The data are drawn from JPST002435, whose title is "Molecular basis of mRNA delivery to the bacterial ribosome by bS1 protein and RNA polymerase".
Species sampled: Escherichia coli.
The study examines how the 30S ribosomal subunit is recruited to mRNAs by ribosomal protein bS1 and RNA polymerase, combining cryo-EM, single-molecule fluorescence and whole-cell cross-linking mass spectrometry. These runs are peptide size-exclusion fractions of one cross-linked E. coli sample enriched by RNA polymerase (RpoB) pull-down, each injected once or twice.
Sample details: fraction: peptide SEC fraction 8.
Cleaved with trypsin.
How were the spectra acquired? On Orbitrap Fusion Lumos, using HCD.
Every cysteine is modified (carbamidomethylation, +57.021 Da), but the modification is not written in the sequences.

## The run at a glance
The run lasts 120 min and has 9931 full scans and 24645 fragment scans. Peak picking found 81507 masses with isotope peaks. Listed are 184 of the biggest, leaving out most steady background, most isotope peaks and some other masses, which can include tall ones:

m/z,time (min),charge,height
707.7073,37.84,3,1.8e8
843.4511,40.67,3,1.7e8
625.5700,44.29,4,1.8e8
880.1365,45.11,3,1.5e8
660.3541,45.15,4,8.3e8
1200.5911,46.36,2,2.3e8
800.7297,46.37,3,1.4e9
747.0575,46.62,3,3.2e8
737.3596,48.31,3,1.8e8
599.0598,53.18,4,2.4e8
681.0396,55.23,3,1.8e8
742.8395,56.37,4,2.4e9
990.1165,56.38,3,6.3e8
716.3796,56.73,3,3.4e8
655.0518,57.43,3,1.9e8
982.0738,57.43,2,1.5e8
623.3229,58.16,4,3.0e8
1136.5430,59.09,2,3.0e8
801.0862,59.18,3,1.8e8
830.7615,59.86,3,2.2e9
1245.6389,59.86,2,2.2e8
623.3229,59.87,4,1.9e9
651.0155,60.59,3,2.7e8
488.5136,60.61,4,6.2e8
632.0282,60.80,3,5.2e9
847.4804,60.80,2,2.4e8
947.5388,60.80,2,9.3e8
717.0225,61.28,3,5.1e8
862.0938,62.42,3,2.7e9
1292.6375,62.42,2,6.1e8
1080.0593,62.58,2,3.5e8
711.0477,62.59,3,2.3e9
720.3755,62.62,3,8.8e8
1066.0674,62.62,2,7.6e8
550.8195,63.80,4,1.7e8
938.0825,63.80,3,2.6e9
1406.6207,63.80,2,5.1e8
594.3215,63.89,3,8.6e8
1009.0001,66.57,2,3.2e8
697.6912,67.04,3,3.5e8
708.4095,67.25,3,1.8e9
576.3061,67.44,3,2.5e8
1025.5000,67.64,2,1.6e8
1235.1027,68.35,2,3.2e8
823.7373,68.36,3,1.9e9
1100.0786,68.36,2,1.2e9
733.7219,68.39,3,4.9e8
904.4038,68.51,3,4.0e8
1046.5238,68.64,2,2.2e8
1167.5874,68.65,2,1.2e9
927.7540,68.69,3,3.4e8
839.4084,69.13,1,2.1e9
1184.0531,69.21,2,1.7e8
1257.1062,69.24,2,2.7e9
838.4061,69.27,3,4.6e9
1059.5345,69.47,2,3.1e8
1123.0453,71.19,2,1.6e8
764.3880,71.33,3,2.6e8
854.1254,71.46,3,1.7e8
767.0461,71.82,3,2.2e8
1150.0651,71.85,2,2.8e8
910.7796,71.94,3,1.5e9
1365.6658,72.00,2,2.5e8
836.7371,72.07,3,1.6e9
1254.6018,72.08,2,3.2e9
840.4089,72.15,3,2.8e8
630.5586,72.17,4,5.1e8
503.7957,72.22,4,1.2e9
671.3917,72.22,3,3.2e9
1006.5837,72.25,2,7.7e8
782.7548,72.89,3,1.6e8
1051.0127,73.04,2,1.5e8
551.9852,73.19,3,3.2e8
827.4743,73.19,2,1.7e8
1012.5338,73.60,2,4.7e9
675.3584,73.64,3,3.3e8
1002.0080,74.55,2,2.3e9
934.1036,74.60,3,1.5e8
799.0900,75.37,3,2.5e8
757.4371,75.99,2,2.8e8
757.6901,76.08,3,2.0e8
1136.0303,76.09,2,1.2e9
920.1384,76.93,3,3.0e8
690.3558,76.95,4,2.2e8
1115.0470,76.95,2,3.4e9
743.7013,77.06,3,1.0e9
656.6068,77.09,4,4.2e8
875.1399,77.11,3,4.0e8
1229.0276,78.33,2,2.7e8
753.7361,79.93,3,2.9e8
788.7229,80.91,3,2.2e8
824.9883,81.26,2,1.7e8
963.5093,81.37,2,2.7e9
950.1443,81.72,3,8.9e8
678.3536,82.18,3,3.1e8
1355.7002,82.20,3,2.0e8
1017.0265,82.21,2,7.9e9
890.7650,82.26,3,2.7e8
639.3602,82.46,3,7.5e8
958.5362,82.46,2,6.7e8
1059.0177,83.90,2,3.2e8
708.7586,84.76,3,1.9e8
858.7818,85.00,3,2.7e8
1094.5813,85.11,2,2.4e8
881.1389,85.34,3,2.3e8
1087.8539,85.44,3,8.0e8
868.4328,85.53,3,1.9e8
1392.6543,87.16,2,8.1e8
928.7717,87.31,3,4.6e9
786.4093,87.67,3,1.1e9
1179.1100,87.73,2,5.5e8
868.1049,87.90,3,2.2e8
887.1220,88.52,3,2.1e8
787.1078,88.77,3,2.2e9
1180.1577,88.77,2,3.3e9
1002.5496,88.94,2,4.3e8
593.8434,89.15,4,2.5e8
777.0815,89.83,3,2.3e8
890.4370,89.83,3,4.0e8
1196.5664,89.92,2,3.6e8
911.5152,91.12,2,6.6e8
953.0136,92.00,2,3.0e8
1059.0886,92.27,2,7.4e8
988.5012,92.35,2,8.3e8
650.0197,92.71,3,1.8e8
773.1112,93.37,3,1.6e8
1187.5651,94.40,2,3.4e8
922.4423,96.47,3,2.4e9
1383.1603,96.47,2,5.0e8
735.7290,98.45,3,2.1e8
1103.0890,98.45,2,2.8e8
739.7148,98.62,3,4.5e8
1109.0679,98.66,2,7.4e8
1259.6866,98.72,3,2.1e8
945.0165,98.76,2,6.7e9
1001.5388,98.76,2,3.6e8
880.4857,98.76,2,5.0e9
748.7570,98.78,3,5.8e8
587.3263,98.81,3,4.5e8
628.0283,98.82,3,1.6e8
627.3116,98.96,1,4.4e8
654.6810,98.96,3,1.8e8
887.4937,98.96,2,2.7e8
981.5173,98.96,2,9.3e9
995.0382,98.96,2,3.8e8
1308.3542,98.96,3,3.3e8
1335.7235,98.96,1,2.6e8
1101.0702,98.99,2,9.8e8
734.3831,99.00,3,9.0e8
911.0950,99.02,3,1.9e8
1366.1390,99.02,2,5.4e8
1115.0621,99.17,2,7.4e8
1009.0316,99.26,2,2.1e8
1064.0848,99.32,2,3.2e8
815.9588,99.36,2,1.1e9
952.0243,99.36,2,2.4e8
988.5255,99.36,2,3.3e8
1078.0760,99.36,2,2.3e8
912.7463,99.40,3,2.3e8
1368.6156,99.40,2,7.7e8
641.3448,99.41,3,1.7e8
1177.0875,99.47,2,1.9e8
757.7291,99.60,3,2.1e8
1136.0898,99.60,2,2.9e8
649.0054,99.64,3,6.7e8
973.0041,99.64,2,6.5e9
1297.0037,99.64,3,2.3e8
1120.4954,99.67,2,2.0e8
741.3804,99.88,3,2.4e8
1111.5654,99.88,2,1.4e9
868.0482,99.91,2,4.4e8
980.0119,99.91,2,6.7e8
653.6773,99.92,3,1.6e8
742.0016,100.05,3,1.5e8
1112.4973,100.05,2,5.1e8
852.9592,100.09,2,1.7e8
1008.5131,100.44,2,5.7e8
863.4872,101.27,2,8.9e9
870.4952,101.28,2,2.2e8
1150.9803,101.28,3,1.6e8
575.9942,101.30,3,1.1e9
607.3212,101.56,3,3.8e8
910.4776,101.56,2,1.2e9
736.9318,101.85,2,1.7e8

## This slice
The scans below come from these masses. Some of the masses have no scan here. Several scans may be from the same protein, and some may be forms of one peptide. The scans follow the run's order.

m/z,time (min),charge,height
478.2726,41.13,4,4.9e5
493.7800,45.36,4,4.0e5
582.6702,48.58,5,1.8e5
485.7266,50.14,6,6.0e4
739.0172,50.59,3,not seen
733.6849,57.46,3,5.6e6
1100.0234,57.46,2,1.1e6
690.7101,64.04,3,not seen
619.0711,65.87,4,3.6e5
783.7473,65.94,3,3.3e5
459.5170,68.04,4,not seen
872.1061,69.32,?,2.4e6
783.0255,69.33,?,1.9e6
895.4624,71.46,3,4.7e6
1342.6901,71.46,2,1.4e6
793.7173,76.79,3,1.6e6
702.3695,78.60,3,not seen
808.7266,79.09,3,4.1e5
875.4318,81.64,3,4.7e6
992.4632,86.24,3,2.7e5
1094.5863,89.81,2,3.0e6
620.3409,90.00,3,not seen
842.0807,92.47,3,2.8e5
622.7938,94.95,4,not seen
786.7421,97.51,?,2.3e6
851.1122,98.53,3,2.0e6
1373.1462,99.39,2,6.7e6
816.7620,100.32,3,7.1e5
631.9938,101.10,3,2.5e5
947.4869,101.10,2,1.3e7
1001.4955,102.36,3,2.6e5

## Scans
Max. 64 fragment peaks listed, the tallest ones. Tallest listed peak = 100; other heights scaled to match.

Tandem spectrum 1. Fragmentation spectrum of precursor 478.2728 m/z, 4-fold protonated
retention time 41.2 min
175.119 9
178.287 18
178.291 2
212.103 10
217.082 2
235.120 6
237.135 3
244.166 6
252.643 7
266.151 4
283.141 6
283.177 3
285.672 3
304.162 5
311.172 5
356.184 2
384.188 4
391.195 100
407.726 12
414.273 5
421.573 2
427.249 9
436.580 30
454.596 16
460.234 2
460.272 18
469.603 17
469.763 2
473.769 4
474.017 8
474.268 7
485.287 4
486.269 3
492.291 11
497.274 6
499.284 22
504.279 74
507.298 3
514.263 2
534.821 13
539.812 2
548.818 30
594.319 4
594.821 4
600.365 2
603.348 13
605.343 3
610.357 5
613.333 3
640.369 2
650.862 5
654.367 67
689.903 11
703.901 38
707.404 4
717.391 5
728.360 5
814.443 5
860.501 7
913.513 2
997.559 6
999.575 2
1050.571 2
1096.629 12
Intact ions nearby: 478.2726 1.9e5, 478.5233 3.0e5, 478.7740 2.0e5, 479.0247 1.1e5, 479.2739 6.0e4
Rank 1: PGQTLLLHHVPNVLSER
Probability: 0.99
Peak labels: y1+ (175.119), int. PN (212.103), int. SE (217.082), int. HV (237.135), y4++ (252.643), b3+ (283.141), y2+ (304.162), int. VPN (311.172), b4+ (384.188), y3+ (391.195), y7++ (407.726), b12+++ (436.580), b13+++ (469.603), precursor-H2O++++ (473.769), precursor-NH3++++ (474.017), precursor-NH3++++ M+1 (474.268), y4-H2O+ (486.269), b5+ (497.274), b9++ (499.284), y4+ (504.279), b14+++ (507.298), b10-H2O++ (539.812), b10++ (548.818), y10++ (594.319), y10++ M+1 (594.821), y5+ (603.348), b6+ (610.357), y11++ (650.862), b12++ (654.367), b13++ (703.901), y12++ (707.404), y6+ (717.391), y7+ (814.443), b8+ (860.501), y8+ (913.513), b9+ (997.559), y9+ (1050.571), b10+ (1096.629)

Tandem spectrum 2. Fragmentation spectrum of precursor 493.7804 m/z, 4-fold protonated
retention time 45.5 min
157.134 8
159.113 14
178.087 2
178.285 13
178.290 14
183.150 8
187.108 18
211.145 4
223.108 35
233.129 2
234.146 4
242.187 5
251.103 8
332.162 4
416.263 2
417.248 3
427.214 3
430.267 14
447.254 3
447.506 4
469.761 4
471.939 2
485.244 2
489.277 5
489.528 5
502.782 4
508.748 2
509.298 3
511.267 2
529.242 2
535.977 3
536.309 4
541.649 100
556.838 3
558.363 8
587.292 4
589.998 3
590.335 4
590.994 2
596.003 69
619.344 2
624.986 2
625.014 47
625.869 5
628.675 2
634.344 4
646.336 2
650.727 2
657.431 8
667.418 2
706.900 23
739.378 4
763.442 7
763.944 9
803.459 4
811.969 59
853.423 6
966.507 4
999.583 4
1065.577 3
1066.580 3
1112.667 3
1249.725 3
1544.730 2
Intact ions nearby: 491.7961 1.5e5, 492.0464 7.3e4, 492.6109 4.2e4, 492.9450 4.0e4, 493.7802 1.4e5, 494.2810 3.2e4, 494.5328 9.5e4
Rank 1: VSYPIYHIDNIVKPVSK
Probability: 0.99
Peak labels: a2+ (159.113), int. PI-CO (183.150), b2+ (187.108), int. PI (211.145), int. SY-CO (223.108), y2+ (234.146), int. SY (251.103), b3-H2O+ (332.162), y11+++ (417.248), y4+ (430.267), y15++++ (447.254), y15++++ M+1 (447.506), precursor-H2O++++ (489.277), precursor-H2O++++ M+1 (489.528), y13+++ (509.298), int. PIYH (511.267), int. YHID (529.242), y14+++ (541.649), y10++ (556.838), y5+ (558.363), y15+++ (596.003), y16+++ (625.014), y6+ (657.431), y12++ (706.900), int. PIYHID (739.378), y13++ (763.442), y13++ M+1 (763.944), y14-NH3++ (803.459), y14++ (811.969), y9+ (999.583), y10+ (1112.667), y11+ (1249.725)

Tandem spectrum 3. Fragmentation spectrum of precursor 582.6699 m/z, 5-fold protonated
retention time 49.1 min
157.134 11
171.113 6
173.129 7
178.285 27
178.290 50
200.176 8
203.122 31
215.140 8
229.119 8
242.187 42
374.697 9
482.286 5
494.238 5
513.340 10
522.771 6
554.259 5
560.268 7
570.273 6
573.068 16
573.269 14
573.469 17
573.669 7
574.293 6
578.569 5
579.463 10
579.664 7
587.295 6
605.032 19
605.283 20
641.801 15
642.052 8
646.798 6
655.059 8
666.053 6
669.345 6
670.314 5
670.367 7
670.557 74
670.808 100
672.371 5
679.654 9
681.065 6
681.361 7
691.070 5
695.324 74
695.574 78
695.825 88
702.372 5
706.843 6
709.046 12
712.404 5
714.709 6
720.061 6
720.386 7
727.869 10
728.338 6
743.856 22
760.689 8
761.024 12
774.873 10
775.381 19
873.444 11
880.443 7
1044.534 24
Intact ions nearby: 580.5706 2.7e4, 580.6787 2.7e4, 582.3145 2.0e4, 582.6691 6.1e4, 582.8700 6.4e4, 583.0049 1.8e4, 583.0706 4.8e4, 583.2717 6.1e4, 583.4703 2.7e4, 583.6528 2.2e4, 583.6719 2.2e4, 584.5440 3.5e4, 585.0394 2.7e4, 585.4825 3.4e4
Rank 1: MVDFHGWMM[Oxidation]PLHYGSQIDEHHAVR
Probability: 0.25
Runners-up: MVDFHGWM[Oxidation]MPLHYGSQIDEHHAVR (confidence 0.25); M[Oxidation]VDFHGWMMPLHYGSQIDEHHAVR (confidence 0.05)
The doubt is over which residue is modified.
Peak labels for the leading candidate: a2+ (203.122), y6++ (374.697), y4+ (482.286), y10-H2O++ (587.295), y17+++ (679.654), y19+++ (760.689), y19+++ M+1 (761.024), y13++ (774.873)

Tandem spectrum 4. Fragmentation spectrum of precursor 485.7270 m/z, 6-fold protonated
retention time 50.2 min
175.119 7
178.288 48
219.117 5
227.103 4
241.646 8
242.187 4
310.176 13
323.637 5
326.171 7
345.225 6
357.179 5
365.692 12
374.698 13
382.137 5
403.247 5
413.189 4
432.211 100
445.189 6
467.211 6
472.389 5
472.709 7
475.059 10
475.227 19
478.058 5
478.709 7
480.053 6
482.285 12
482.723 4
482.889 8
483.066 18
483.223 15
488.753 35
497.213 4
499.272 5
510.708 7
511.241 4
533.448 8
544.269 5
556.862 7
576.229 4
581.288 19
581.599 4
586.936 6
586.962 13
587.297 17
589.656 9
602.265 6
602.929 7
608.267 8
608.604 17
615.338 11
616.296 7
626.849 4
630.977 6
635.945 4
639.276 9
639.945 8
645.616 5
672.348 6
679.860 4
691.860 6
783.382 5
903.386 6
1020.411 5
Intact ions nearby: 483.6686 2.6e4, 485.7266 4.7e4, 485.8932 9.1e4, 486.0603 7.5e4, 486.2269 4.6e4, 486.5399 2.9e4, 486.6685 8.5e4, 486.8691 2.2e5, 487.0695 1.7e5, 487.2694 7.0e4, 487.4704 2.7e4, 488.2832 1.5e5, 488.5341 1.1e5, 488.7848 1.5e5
Rank 1: M[Oxidation]VDFHGWMMPLHYGSQIDEHHAVR
Probability: 0.65
Runners-up: MVDFHGWM[Oxidation]MPLHYGSQIDEHHAVR (confidence 0.30)
The doubt is over which residue is modified.
Peak labels for the leading candidate: y1+ (175.119), a2+ (219.117), y4++ (241.646), y5++ (310.176), b5++ (323.637), y8+++ (326.171), y3+ (345.225), int. QID (357.179), y6-H2O++ (365.692), y6++ (374.698), int. DEH (382.137), y7++ (432.211), b7++ (445.189), precursor-CH4SO^6 (475.059), precursor-CH4SO^6 M+1 (475.227), y4+ (482.285), precursor-H2O^6 (482.723), precursor-NH3^6 (482.889), y8++ (488.753), b8++ (510.708), y9-NH3++ (544.269), b9++ (576.229), y15+++ (586.962), y10-H2O++ (587.297), y11-NH3++ (616.296), b15++ (903.386), b8+ (1020.411)

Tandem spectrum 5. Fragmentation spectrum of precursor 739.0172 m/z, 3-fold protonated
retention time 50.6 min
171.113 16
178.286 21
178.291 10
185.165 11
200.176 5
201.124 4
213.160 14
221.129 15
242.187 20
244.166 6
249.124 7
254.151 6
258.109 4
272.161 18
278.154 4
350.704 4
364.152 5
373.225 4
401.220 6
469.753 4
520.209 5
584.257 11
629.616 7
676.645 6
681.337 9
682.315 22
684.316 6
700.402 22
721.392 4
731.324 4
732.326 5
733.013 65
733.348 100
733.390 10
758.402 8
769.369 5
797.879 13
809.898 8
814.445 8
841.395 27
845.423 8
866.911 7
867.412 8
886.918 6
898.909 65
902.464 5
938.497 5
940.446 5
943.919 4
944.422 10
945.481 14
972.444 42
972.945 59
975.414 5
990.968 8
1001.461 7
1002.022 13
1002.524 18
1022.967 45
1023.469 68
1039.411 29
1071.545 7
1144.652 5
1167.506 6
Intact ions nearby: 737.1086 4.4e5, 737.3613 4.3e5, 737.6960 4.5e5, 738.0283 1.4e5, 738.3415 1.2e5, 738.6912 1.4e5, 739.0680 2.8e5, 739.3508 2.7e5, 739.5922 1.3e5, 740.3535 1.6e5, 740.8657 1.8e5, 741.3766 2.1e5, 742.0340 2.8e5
Rank 1: GLTFDSGGISIKPSEGM[Oxidation]DEMK
Probability: 0.90
Runners-up: GLTFDSGGISIKPSEGMDEM[Oxidation]K (confidence 0.05)
The doubt is over which residue is modified.
Peak labels for the leading candidate: b2+ (171.113), int. IS (201.124), int. TF-CO (221.129), int. IK (242.187), a3+ (244.166), int. TF (249.124), b3-H2O+ (254.151), b3+ (272.161), y2+ (278.154), int. TFD (364.152), b4-H2O+ (401.220), y9++ (520.209), y10++ (584.257), y19+++ (682.315), y12++ (684.316), precursor-H2O+++ (733.013), precursor-NH3+++ (733.348), y14++ (769.369), y15++ (797.879), y16++ (841.395), y17-CH4SO++ (866.911), y17-CH4SO++ M+1 (867.412), y17++ (898.909), y18-CH4SO++ (940.446), y18++ (972.444), y18++ M+1 (972.945), y9-CH4SO+ (975.414), y19-CH4SO++ (990.968), y19++ (1022.967), y19++ M+1 (1023.469), y9+ (1039.411), y10+ (1167.506)

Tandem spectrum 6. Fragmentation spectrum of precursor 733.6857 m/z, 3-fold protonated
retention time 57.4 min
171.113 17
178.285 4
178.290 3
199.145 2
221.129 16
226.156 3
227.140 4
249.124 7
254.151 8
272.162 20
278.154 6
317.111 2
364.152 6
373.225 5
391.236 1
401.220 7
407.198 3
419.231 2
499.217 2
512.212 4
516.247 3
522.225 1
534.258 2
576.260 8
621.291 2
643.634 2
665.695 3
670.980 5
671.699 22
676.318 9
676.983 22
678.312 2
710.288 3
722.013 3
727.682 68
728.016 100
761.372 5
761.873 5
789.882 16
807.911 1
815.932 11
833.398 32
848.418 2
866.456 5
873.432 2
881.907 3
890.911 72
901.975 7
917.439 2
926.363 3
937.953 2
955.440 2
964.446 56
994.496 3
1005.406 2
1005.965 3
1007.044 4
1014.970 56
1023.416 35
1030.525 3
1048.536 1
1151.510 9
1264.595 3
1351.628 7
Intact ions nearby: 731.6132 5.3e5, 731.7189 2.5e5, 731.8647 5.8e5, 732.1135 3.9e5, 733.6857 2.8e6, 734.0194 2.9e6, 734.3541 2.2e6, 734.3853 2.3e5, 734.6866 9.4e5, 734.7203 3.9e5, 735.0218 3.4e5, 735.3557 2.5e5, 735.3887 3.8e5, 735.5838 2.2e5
Relative to scan 5, this peptide measures about 15.99 Da lighter. The peaks in common include scan 5's b2+, b3+ and y2+. Shifted by that mass, divided by the ion's charge: scan 5's y9+ to 1023.416, y9++ to 512.212, y10+ to 1151.510, y10++ to 576.260, y12++ to 676.318.
Rank 1: GLTFDSGGISIKPSEGMDEMK
Probability: 0.99
Peak labels: b2+ (171.113), int. TF-CO (221.129), int. KP (226.156), int. TF (249.124), b3-H2O+ (254.151), b3+ (272.162), y2+ (278.154), int. DSGG (317.111), int. TFD (364.152), a4+ (391.236), b4-H2O+ (401.220), y3+ (407.198), b4+ (419.231), y9++ (512.212), b5-H2O+ (516.247), y4+ (522.225), b5+ (534.258), y10++ (576.260), b6+ (621.291), y12++ (676.318), y19+++ (676.983), b7+ (678.312), y6+ (710.288), precursor-H2O+++ (727.682), precursor-NH3+++ (728.016), y14++ (761.372), y14++ M+1 (761.873), y15++ (789.882), y16++ (833.398), b9+ (848.418), y17-H2O++ (881.907), y17++ (890.911), b10-H2O+ (917.439), y8+ (926.363), y18-H2O++ (955.440), y18++ (964.446), y9-H2O+ (1005.406), y19-H2O++ (1005.965), y19++ (1014.970), y9+ (1023.416), b11-H2O+ (1030.525), b11+ (1048.536), y10+ (1151.510), y11+ (1264.595), y12+ (1351.628)

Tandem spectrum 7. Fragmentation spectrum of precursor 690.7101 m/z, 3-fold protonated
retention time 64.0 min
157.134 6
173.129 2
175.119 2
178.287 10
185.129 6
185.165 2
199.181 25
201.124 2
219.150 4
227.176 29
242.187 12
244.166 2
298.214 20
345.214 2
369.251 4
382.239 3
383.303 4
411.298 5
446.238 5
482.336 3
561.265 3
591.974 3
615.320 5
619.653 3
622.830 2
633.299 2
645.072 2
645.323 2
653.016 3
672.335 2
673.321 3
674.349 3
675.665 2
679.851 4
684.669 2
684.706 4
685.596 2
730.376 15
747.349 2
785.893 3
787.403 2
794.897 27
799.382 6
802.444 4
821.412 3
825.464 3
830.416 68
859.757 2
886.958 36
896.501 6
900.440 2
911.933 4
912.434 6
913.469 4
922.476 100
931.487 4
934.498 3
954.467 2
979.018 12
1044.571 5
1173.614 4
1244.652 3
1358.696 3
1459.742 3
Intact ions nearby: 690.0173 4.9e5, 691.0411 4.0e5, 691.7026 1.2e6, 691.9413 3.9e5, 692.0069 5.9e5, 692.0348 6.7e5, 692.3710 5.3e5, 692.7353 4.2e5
Rank 1: ILALAETNAELEKLDAE[Methyl]GR
Probability: 0.85
Peak labels: int. LA-CO (157.134), y1+ (175.119), int. LA (185.129), a2+ (199.181), b2+ (227.176), int. KL (242.187), b3+ (298.214), int. LALA (369.251), a4+ (383.303), b4+ (411.298), y4+ (446.238), b5+ (482.336), y5+ (561.265), y17+++ (615.320), y11++ (622.830), y18+++ (653.016), y6+ (674.349), y12++ (679.851), precursor-H2O+++ (684.706), y13++ (730.376), y14-H2O++ (785.893), y14++ (794.897), y7+ (802.444), y15-H2O++ (821.412), y15++ (830.416), y16++ (886.958), y8-H2O+ (913.469), y17++ (922.476), y8+ (931.487), y18++ (979.018), y9+ (1044.571), y10+ (1173.614), y11+ (1244.652), y12+ (1358.696), y13+ (1459.742)

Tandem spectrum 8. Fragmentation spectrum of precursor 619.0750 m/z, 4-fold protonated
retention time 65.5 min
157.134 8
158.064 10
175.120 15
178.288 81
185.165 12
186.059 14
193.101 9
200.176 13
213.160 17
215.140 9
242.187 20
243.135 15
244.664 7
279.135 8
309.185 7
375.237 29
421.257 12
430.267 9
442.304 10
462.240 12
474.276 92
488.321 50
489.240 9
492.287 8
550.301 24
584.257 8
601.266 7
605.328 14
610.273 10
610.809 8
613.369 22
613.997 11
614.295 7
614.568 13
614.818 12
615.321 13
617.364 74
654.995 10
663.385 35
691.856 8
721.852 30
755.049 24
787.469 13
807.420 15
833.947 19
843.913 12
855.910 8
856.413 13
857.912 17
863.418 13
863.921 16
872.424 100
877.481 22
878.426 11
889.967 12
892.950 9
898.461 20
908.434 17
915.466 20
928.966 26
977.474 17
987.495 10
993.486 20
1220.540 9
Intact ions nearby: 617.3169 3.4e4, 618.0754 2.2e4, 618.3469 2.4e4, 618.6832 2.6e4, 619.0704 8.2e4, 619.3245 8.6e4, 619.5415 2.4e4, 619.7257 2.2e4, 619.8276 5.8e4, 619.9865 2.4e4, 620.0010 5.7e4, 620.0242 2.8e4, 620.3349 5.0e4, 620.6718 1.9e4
Rank 1: EKDLSW[Trp->Kynurenin]ITQHAEPFGIEITVR
Probability: 0.35
Peak labels: y1+ (175.120), y4++ (244.664), y5++ (309.185), y3+ (375.237), y4+ (488.321), precursor-H2O++++ (614.568), precursor-NH3++++ (614.818), y5+ (617.364), b12++ (721.852), y7+ (787.469), b14++ (843.913), b15-H2O++ (863.418), b15-H2O++ M+1 (863.921), b15++ (872.424), b16++ (928.966), b17++ (993.486)

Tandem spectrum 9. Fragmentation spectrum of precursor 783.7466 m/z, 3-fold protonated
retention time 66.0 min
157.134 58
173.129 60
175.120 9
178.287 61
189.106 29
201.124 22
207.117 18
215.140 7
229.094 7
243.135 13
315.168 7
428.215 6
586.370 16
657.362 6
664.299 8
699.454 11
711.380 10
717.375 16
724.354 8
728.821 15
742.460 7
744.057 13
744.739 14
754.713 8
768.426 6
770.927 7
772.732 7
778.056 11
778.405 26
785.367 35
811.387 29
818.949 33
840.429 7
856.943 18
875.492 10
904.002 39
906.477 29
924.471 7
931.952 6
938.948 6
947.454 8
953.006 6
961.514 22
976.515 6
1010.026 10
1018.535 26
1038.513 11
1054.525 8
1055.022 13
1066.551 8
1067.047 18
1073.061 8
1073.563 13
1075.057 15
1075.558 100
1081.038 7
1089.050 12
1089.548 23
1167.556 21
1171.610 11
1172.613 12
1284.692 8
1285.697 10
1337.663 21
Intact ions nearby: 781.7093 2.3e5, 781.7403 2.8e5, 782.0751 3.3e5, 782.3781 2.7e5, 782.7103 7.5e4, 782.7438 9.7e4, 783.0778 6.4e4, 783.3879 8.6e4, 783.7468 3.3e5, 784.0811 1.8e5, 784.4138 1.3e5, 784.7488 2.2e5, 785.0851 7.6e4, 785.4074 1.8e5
Rank 1: SINNDGITLHLNGADDLGLIQR
Probability: 0.90
Peak labels: a2+ (173.129), y1+ (175.120), b2+ (201.124), b3+ (315.168), y5+ (586.370), y6+ (699.454), y13++ (711.380), y20-NH3++ (1066.551), y20-NH3++ M+1 (1067.047), y20++ (1075.057), y11+ (1171.610), y11+ M+1 (1172.613), y12+ (1284.692), y12+ M+1 (1285.697)

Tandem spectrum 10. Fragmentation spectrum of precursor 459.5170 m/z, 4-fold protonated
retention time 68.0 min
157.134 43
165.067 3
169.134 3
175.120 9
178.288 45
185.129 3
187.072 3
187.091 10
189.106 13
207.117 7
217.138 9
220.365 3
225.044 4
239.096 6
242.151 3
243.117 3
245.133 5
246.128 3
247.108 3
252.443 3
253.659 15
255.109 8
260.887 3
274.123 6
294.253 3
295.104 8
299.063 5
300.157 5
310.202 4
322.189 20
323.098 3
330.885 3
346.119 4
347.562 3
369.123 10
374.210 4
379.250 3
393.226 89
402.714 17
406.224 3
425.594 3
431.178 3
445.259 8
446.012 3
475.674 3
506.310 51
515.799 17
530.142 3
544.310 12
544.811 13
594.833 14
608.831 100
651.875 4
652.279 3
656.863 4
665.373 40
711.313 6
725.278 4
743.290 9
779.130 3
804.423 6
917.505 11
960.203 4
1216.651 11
Rank 1: MILHTHALIGEILAFR
Probability: 0.99
Peak labels: int. AL-CO (157.134), y1+ (175.120), int. AL (185.129), int. GE (187.072), a2+ (217.138), b2+ (245.133), y4++ (253.659), int. IGE (300.157), y5++ (310.202), y2+ (322.189), y3+ (393.226), b7++ (402.714), b11+++ (406.224), y4+ (506.310), b9++ (515.799), b10++ (544.310), b10++ M+1 (544.811), b11++ (608.831), b12++ (665.373), b7+ (804.423), b8+ (917.505), b11+ (1216.651)

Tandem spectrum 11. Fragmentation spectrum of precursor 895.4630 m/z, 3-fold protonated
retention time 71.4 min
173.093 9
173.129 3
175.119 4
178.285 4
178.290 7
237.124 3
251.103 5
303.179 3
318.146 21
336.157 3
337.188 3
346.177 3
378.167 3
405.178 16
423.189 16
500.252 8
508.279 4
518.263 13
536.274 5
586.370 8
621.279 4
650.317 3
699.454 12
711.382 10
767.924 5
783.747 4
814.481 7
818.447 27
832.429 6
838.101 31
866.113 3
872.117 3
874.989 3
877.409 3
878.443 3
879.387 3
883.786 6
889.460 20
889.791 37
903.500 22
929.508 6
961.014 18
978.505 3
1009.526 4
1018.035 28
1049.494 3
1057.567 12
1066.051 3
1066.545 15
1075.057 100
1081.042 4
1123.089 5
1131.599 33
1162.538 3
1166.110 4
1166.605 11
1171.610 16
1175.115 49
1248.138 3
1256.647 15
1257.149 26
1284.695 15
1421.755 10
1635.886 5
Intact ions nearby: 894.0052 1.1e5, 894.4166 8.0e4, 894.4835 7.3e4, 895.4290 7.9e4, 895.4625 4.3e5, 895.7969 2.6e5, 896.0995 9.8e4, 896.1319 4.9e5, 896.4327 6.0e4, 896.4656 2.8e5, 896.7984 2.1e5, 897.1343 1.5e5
Compared with scan 9, the neutral mass is about 335.15 Da heavier. The peaks in common include scan 9's y1+, y5+, y6+, y11+, y12+, y13++ and y20++. Shifted by that mass: scan 9's b2+ to 536.274 (b5+ here), b3+ to 650.317 (b6+ here).
Rank 1: ATYSINNDGITLHLNGADDLGLIQR
Probability: 0.99
Peak labels: b2+ (173.093), y1+ (175.119), int. YS (251.103), y2+ (303.179), b3-H2O+ (318.146), b3+ (336.157), b4-H2O+ (405.178), b4+ (423.189), a5+ (508.279), b5-H2O+ (518.263), b5+ (536.274), y5+ (586.370), b6+ (650.317), y6+ (699.454), y13++ (711.382), y14++ (767.924), y22+++ (783.747), y7+ (814.481), y15++ (818.447), y23+++ (838.101), y16++ (874.989), b17++ (878.443), b8+ (879.387), precursor-H2O+++ (889.460), precursor-NH3+++ (889.791), y17++ (903.500), y8+ (929.508), y18++ (961.014), y19-NH3++ (1009.526), y19++ (1018.035), b10+ (1049.494), y10+ (1057.567), y20-H2O++ (1066.051), y20-NH3++ (1066.545), y20++ (1075.057), y21-NH3++ (1123.089), y21++ (1131.599), y22-H2O++ (1166.110), y22-NH3++ (1166.605), y11+ (1171.610), y22++ (1175.115), y23-NH3++ (1248.138), y23++ (1256.647), y23++ M+1 (1257.149), y12+ (1284.695), y13+ (1421.755), y15+ (1635.886)

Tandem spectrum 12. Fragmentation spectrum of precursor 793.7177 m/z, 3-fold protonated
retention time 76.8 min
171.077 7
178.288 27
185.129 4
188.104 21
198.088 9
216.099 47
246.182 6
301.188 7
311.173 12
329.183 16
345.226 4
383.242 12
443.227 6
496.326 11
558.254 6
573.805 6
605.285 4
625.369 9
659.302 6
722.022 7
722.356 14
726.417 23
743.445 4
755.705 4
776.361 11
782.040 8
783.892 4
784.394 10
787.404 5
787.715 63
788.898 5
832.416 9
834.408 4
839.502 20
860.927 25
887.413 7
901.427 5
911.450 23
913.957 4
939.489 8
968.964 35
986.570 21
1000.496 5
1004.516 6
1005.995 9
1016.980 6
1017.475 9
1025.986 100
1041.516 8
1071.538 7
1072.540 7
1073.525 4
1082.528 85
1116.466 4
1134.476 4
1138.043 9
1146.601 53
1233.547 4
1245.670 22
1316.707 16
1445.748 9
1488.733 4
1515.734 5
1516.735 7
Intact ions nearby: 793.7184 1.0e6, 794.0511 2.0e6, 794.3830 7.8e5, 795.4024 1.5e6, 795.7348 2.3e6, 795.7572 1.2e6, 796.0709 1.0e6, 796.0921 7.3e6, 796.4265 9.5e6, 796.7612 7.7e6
Rank 1: NTLNDTGSMEAVCFLTELHVK
Probability: 0.99
Peak labels: a2+ (188.104), b2-H2O+ (198.088), b2+ (216.099), y2+ (246.182), a3+ (301.188), b3-H2O+ (311.173), b3+ (329.183), y3+ (383.242), b4+ (443.227), y4+ (496.326), b5+ (558.254), y9++ (573.805), y5+ (625.369), b6+ (659.302), y19+++ (722.022), y19+++ M+1 (722.356), y6+ (726.417), y20+++ (755.705), precursor-H2O+++ (787.715), y13++ (788.898), y14++ (832.416), y7+ (839.502), y15++ (860.927), y16++ (911.450), y17++ (968.964), y8+ (986.570), y18-H2O++ (1016.980), y18-NH3++ (1017.475), y18++ (1025.986), y19-H2O++ (1073.525), y19++ (1082.528), b11-H2O+ (1116.466), b11+ (1134.476), y9+ (1146.601), b12+ (1233.547), y10+ (1245.670), y11+ (1316.707), y12+ (1445.748)

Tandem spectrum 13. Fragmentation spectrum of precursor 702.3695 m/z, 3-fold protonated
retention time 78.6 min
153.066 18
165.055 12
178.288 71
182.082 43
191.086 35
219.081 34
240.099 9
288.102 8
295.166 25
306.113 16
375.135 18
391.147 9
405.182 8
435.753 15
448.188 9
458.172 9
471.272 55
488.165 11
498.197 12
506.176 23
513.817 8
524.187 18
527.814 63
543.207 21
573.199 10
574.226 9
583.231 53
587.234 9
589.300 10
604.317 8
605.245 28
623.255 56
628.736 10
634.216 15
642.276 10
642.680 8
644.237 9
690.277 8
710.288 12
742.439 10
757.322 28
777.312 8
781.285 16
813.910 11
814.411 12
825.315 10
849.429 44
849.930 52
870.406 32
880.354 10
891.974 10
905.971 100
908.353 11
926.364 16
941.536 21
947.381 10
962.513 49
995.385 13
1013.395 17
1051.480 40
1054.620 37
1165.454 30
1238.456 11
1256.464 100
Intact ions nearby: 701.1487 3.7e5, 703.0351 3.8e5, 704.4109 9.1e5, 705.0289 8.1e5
Rank 1: GHHALLIQALPGMGDDALIY
Probability: 0.90
Peak labels: y1+ (182.082), y2+ (295.166), b8++ (435.753), int. PGMGD (458.172), b9++ (471.272), b10++ (527.814), int. PGMGDD (573.199), b7+ (742.439), b16++ (813.910), b16++ M+1 (814.411), b17++ (849.429), b17++ M+1 (849.930), b18++ (905.971), b9+ (941.536), b19++ (962.513), y10+ (1051.480), b10+ (1054.620)

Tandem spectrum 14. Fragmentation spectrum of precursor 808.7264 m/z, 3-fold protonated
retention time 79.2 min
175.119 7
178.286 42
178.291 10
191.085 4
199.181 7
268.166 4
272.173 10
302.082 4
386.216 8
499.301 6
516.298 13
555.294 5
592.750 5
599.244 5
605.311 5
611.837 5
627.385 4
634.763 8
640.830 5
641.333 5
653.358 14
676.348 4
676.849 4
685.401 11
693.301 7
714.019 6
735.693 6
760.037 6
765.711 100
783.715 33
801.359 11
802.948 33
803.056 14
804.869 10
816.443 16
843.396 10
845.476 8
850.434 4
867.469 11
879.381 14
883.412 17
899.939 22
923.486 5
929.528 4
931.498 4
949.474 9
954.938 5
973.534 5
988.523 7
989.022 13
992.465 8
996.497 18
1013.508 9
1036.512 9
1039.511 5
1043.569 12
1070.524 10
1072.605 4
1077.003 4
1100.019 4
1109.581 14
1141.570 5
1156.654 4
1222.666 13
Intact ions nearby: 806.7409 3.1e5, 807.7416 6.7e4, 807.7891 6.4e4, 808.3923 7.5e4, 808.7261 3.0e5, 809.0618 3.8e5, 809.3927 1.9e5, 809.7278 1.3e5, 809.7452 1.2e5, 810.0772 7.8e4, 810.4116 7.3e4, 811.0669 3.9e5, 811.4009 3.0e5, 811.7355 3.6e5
Rank 1: SCHNCPDVVQALNLMSVLNPR
Probability: 0.99
Peak labels: y1+ (175.119), y2+ (272.173), y3+ (386.216), y4+ (499.301), b10++ (599.244), b11++ (634.763), y6+ (685.401), precursor-NH3+++ (803.056), b14++ (804.869), y7+ (816.443), y8+ (929.528), y9+ (1043.569), b19++ (1077.003), y10+ (1156.654)

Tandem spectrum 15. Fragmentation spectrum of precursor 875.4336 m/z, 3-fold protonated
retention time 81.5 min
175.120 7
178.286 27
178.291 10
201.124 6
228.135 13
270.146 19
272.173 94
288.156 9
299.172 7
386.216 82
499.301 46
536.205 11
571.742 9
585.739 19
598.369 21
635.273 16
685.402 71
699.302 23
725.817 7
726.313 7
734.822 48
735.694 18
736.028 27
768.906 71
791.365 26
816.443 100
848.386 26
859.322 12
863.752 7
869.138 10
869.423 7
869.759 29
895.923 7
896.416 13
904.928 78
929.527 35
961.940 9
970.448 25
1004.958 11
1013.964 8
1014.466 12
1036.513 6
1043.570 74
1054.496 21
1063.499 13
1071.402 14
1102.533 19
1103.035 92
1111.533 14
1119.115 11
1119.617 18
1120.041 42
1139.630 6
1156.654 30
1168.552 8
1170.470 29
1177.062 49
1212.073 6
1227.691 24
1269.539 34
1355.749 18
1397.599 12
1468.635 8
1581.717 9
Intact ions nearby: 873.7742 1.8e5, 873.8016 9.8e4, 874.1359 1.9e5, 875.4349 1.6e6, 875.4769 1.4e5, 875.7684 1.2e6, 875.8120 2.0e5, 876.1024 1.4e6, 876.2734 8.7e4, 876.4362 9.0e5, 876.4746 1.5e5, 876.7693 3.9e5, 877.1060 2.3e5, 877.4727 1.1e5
Relative to scan 14, this peptide measures about 200.12 Da heavier. Recurring here: that scan's y2+, y3+, y4+, y6+, y7+, y8+, y9+ and y10+. Shifted by that mass, divided by the ion's charge: scan 14's b10++ to 699.302 (b12++ here), b11++ to 734.822 (b13++ here), b14++ to 904.928 (b16++ here), b19++ to 1177.062 (b21++ here).
Rank 1: SLSCHNCPDVVQALNLMSVLNPR
Probability: 0.99
Peak labels: y1+ (175.120), b2+ (201.124), int. VQ (228.135), b3-H2O+ (270.146), y2+ (272.173), b3+ (288.156), int. VQA (299.172), y3+ (386.216), y4+ (499.301), b9++ (536.205), b10++ (585.739), y5+ (598.369), b11++ (635.273), y6+ (685.402), b12++ (699.302), b13-H2O++ (725.817), b13-NH3++ (726.313), b13++ (734.822), b14++ (791.365), y7+ (816.443), b15++ (848.386), b7+ (859.322), precursor-H2O+++ (869.423), precursor-NH3+++ (869.759), b16-H2O++ (895.923), b16-NH3++ (896.416), b16++ (904.928), y8+ (929.527), b17-NH3++ (961.940), b17++ (970.448), b18-H2O++ (1004.958), b18++ (1013.964), b18++ M+1 (1014.466), y9+ (1043.570), b19-H2O++ (1054.496), b19++ (1063.499), b9+ (1071.402), b20-NH3++ (1111.533), b20++ (1120.041), y10-NH3+ (1139.630), y10+ (1156.654), b21-NH3++ (1168.552), b10+ (1170.470), b21++ (1177.062), y11+ (1227.691), b11+ (1269.539), y12+ (1355.749), b12+ (1397.599), b13+ (1468.635), b14+ (1581.717)

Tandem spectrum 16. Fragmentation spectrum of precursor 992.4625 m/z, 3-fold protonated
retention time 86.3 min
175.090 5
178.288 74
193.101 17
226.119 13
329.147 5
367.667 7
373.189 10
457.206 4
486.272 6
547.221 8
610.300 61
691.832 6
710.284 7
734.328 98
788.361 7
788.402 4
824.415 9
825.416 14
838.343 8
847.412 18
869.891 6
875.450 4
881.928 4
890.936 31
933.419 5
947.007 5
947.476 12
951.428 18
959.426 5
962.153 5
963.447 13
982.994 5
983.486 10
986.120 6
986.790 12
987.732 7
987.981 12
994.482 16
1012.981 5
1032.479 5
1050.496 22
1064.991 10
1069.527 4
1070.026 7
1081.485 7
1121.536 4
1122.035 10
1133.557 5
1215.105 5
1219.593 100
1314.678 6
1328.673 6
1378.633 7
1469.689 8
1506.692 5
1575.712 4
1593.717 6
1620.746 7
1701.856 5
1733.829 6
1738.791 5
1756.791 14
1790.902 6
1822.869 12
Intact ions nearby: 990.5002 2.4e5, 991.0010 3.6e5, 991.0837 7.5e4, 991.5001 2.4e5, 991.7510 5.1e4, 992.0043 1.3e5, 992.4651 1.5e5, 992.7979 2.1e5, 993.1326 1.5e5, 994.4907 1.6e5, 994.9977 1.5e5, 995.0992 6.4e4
Rank 1: SAEQMYQLVNDVQSYPQFLPGCTGSR
Probability: 0.90
Peak labels: int. PQ (226.119), int. AEQ (329.147), y7++ (367.667), int. PQF (373.189), int. NDVQ (457.206), int. PQFL (486.272), b5+ (547.221), y11++ (610.300), y12++ (691.832), b6+ (710.284), y7+ (734.328), b7+ (838.343), y8+ (847.412), b8-H2O+ (933.419), b8+ (951.428), y17++ (963.447), precursor-NH3+++ (986.790), y9+ (994.482), y18++ (1012.981), b9-H2O+ (1032.479), b9+ (1050.496), y19++ (1069.527), y19++ M+1 (1070.026), y20++ (1133.557), y11+ (1219.593), b12+ (1378.633), y13+ (1469.689), b13+ (1506.692), b14-H2O+ (1575.712), b14+ (1593.717), b15-H2O+ (1738.791), b15+ (1756.791)

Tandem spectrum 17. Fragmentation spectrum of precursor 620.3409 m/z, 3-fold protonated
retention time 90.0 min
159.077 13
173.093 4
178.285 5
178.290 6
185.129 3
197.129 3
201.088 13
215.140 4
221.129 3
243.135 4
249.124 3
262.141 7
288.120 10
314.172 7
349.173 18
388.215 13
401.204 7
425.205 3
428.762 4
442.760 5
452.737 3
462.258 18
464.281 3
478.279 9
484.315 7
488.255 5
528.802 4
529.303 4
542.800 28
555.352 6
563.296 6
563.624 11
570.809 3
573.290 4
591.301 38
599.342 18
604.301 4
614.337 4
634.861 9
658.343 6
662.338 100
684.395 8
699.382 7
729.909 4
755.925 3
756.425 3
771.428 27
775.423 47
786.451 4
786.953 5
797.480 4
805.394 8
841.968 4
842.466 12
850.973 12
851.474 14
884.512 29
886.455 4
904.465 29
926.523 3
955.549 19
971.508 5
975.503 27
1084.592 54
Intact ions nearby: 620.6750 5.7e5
Rank 1: SAEIKELLAEIAELSDK
Probability: 0.99
Peak labels: b2+ (159.077), int. AE-CO (173.093), int. LA (185.129), int. AE (201.088), int. EI-CO (215.140), int. EI (243.135), y2+ (262.141), b3+ (288.120), int. AEI (314.172), y3+ (349.173), y7++ (388.215), b4+ (401.204), b8++ (442.760), y8++ (452.737), y4+ (462.258), b9++ (478.279), int. IKEL (484.315), y9++ (488.255), b5+ (529.303), b10++ (542.800), y5-H2O+ (573.290), y5+ (591.301), b11++ (599.342), precursor-H2O+++ (614.337), b12++ (634.861), b6+ (658.343), y6+ (662.338), b13++ (699.382), y13++ (729.909), b14++ (755.925), b14++ M+1 (756.425), b7+ (771.428), y7+ (775.423), y14++ (786.451), y14++ M+1 (786.953), y15-H2O++ (841.968), y15-NH3++ (842.466), y15++ (850.973), y15++ M+1 (851.474), b8+ (884.512), y8-H2O+ (886.455), y8+ (904.465), b9+ (955.549), y9+ (975.503), b10+ (1084.592)

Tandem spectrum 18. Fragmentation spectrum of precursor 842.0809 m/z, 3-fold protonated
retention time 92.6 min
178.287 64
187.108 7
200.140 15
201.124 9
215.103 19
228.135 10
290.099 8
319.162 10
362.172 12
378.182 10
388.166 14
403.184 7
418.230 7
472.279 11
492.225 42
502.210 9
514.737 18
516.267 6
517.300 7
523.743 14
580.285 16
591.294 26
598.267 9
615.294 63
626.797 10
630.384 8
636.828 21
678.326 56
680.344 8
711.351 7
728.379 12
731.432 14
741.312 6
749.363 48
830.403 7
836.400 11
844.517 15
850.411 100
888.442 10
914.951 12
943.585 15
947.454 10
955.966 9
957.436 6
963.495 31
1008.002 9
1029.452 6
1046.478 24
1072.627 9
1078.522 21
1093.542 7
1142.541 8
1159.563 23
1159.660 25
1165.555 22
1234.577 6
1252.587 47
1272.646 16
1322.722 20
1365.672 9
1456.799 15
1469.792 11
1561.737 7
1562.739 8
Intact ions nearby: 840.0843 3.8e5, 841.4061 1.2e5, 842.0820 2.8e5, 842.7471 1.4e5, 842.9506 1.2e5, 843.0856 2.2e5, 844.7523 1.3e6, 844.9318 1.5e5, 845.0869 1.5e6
Rank 1: NLCNILCSALLSSDITASVNCAK
Probability: 0.75
Peak labels: int. SV (187.108), a2+ (200.140), y2-NH3+ (201.124), b2+ (228.135), int. SSD (290.099), y3+ (378.182), b3+ (388.166), int. LSSD (403.184), y4+ (492.225), b4+ (502.210), y5+ (591.294), b5-NH3+ (598.267), b5+ (615.294), y12++ (626.797), y6+ (678.326), b6-NH3+ (711.351), b6+ (728.379), y7+ (749.363), precursor-NH3+++ (836.400), y8+ (850.411), b8-H2O+ (957.436), y9+ (963.495), b9-NH3+ (1029.452), b9+ (1046.478), y10+ (1078.522), b10-NH3+ (1142.541), b10+ (1159.563), y11+ (1165.555), y12-H2O+ (1234.577), y12+ (1252.587), b11+ (1272.646), y13+ (1365.672), b14+ (1561.737), b14+ M+1 (1562.739)

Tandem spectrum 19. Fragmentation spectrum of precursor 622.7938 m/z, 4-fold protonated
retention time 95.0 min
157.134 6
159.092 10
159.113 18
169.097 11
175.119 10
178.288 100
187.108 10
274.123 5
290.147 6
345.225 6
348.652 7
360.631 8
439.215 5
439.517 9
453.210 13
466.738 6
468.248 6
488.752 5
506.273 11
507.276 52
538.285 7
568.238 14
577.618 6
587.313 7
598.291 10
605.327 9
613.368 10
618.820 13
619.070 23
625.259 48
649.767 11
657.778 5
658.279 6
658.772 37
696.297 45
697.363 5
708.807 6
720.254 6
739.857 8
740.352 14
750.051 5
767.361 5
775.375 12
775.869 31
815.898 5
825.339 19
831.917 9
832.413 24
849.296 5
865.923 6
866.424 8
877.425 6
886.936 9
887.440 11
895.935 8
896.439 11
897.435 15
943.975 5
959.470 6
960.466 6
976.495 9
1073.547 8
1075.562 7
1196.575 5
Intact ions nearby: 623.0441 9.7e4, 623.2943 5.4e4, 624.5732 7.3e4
Rank 1: SVLCIGGSWLVPADALEAGDYDR, carrying an aluminium ion in place of three protons (+23.958 Da) at an undetermined site
Probability: 0.90
Peak labels: imm. W (159.092), a2+ (159.113), b2-H2O+ (169.097), y1+ (175.119), b2+ (187.108), y2+ (290.147), y6++ (348.652), y3+ (453.210), y4+ (568.238), y5+ (625.259), y12-H2O++ (649.767), y12++ (658.772), y6+ (696.297), y7+ (825.339), b9+ (960.466), b10+ (1073.547)

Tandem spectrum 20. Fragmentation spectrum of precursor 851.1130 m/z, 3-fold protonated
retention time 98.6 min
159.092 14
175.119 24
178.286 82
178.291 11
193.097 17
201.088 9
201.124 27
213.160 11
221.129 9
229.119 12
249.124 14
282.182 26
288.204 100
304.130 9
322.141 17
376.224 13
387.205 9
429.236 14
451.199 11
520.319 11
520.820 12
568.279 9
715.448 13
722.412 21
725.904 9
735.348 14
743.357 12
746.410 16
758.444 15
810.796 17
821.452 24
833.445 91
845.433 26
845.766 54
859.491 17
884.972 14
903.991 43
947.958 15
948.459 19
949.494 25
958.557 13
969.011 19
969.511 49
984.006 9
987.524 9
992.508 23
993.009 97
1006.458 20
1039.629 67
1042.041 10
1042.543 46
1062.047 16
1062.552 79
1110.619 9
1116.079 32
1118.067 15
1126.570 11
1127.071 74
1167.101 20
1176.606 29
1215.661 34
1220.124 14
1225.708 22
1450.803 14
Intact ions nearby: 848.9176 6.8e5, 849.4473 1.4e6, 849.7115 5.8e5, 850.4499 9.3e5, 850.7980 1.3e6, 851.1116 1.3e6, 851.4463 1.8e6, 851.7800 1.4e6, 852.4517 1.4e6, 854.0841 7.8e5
Rank 1: LSVEWMNELSHWPNLNVLLTR
Probability: 0.90
Peak labels: imm. W (159.092), y1+ (175.119), b2+ (201.124), b3-H2O+ (282.182), b4+ (429.236), y9++ (520.319), y9++ M+1 (520.820), y6+ (715.448), precursor-NH3+++ (845.433), precursor-NH3+++ M+1 (845.766), y16++ (969.011), y9+ (1039.629), y17++ (1062.047), y18-NH3++ (1118.067), y18++ (1126.570), y19-H2O++ (1167.101), y10+ (1225.708)

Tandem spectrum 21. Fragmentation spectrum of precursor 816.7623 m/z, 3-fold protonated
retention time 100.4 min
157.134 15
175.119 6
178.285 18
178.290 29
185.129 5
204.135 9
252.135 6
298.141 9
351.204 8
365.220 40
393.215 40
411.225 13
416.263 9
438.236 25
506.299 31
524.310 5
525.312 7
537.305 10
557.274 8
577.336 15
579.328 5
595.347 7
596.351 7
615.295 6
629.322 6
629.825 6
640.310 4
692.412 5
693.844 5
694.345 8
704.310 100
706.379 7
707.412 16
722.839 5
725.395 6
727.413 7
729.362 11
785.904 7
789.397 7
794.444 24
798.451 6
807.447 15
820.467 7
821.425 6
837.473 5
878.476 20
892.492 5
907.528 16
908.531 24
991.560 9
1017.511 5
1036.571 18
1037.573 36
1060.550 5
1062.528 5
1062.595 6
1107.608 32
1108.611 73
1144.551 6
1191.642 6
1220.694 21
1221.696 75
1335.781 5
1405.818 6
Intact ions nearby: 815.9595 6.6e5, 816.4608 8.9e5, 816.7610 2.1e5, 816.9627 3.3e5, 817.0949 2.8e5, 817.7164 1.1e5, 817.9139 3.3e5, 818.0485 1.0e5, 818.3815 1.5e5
Rank 1: QLAEQSLDTSALEALADYIIQR
Probability: 0.45
Runners-up: QLAEQSIDTSALEALADYIIQR (confidence 0.45)
Leucine and isoleucine cannot be told apart here.
Peak labels for the leading candidate: y1+ (175.119), y3+ (416.263), y5+ (692.412), y7+ (878.476), y8+ (991.560), y9+ (1062.595), b11+ (1144.551), y10+ (1191.642)

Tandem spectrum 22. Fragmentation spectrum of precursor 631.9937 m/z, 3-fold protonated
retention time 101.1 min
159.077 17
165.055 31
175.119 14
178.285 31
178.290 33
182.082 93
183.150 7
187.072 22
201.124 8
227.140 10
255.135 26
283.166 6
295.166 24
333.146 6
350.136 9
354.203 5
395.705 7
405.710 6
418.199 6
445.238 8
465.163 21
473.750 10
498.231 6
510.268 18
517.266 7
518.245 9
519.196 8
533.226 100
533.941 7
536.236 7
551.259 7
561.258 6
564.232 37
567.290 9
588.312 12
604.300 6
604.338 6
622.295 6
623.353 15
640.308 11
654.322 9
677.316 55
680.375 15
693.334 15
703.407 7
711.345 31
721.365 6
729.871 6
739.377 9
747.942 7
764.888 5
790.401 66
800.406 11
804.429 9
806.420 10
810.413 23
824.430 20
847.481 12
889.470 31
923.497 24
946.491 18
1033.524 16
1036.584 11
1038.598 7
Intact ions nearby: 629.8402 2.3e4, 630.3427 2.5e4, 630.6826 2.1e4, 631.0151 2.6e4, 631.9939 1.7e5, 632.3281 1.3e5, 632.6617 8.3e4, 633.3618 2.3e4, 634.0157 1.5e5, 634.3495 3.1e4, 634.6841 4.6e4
Rank 1: DAYDVLIVGSGPAGAAAAIY
Probability: 0.99
Peak labels: a2+ (159.077), y1+ (182.082), b2+ (187.072), y2+ (295.166), b3+ (350.136), b4+ (465.163), a5+ (536.236), b5+ (564.232), b6+ (677.316), b7+ (790.401), y9+ (804.429), b8+ (889.470), b9+ (946.491), b10+ (1033.524)

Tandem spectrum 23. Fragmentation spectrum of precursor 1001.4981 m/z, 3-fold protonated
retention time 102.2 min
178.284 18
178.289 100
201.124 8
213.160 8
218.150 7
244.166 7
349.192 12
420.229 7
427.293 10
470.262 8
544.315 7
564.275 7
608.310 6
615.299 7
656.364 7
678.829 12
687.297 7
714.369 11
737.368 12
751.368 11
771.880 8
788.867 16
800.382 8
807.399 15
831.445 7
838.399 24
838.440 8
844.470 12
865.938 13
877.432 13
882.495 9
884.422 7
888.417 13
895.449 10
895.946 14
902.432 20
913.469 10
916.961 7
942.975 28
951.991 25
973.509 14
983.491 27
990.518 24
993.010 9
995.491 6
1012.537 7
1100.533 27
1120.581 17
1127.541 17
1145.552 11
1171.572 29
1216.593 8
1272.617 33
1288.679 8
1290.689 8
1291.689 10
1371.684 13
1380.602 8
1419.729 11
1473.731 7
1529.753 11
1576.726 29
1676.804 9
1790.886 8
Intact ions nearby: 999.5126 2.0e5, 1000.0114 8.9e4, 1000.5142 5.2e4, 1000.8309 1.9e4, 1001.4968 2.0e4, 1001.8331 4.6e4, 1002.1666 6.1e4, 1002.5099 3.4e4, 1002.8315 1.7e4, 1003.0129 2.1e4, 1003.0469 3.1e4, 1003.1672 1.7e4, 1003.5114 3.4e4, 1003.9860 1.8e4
Rank 1: DLLTQCEATIASAVSAVTAVYSTETAMAK
Probability: 0.90
Peak labels: a2+ (201.124), y2+ (218.150), y3+ (349.192), y4+ (420.229), y7+ (751.368), y8+ (838.399), precursor-H2O+++ (995.491), y10+ (1100.533), b10-H2O+ (1127.541), b10+ (1145.552), y11+ (1171.572), b11+ (1216.593), y12+ (1272.617), y13+ (1371.684), b14+ (1473.731), y15+ (1529.753)

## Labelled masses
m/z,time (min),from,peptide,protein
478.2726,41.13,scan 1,PGQTLLLHHVPNVLSER,pepA
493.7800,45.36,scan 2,VSYPIYHIDNIVKPVSK,pckA
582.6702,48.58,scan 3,MVDFHGWMM[Oxidation]PLHYGSQIDEHHAVR (only a guess),"gcvT, if the peptide is right"
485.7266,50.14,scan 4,M[Oxidation]VDFHGWMMPLHYGSQIDEHHAVR (site uncertain),gcvT
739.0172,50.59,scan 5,GLTFDSGGISIKPSEGM[Oxidation]DEMK (site uncertain),pepA
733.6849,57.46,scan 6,GLTFDSGGISIKPSEGMDEMK,pepA
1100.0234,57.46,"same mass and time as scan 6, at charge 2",GLTFDSGGISIKPSEGMDEMK,pepA
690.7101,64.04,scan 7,ILALAETNAELEKLDAE[Methyl]GR,cysH (or a close relative)
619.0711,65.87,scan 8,EKDLSW[Trp->Kynurenin]ITQHAEPFGIEITVR (only a guess),"gcvT, if the peptide is right"
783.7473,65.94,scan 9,SINNDGITLHLNGADDLGLIQR,pepB
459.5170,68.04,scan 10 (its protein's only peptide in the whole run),MILHTHALIGEILAFR,cecR (rests on one peptide)
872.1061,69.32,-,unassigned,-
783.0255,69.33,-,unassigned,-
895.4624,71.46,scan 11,ATYSINNDGITLHLNGADDLGLIQR,pepB
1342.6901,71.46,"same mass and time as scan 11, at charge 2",ATYSINNDGITLHLNGADDLGLIQR,pepB
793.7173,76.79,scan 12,NTLNDTGSMEAVCFLTELHVK,pepA
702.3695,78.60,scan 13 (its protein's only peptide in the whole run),GHHALLIQALPGMGDDALIY,holB (rests on one peptide)
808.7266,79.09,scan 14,SCHNCPDVVQALNLMSVLNPR,ahpF
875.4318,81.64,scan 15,SLSCHNCPDVVQALNLMSVLNPR,ahpF
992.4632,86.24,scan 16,SAEQMYQLVNDVQSYPQFLPGCTGSR,ratA
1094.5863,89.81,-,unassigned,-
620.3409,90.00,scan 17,SAEIKELLAEIAELSDK,ahpF
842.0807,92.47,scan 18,NLCNILCSALLSSDITASVNCAK (uncertain),-
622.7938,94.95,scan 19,SVLCIGGSWLVPADALEAGDYDR with an aluminium ion in place of three protons (+23.958 Da); the site is not settled,eda
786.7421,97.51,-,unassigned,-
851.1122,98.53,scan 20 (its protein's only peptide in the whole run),LSVEWMNELSHWPNLNVLLTR,ybjX (rests on one peptide)
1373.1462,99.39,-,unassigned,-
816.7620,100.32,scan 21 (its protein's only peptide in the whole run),QLAEQSLDTSALEALADYIIQR (I or L uncertain),ispA (rests on one peptide)
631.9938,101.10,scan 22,DAYDVLIVGSGPAGAAAAIY,ahpF
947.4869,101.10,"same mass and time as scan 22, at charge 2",DAYDVLIVGSGPAGAAAAIY,ahpF
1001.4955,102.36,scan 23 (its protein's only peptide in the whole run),DLLTQCEATIASAVSAVTAVYSTETAMAK,ygiF (rests on one peptide)

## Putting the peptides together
- Scans 1, 5, 6 and 12: 3 peptides of Cytosol aminopeptidase (pepA, P68768). These scans cover residues 56-72, 98-118 and 271-291 of its 503 residues.
- Scans 9 and 11: 2 peptides of Peptidase B (pepB, P58473). These scans cover residues 22-46 of its 427 residues.
- Scans 14, 15, 17 and 22: 4 peptides of Alkyl hydroperoxide reductase subunit F (ahpF, P35340). These scans cover residues 33-49, 126-148 and 211-230 of its 521 residues.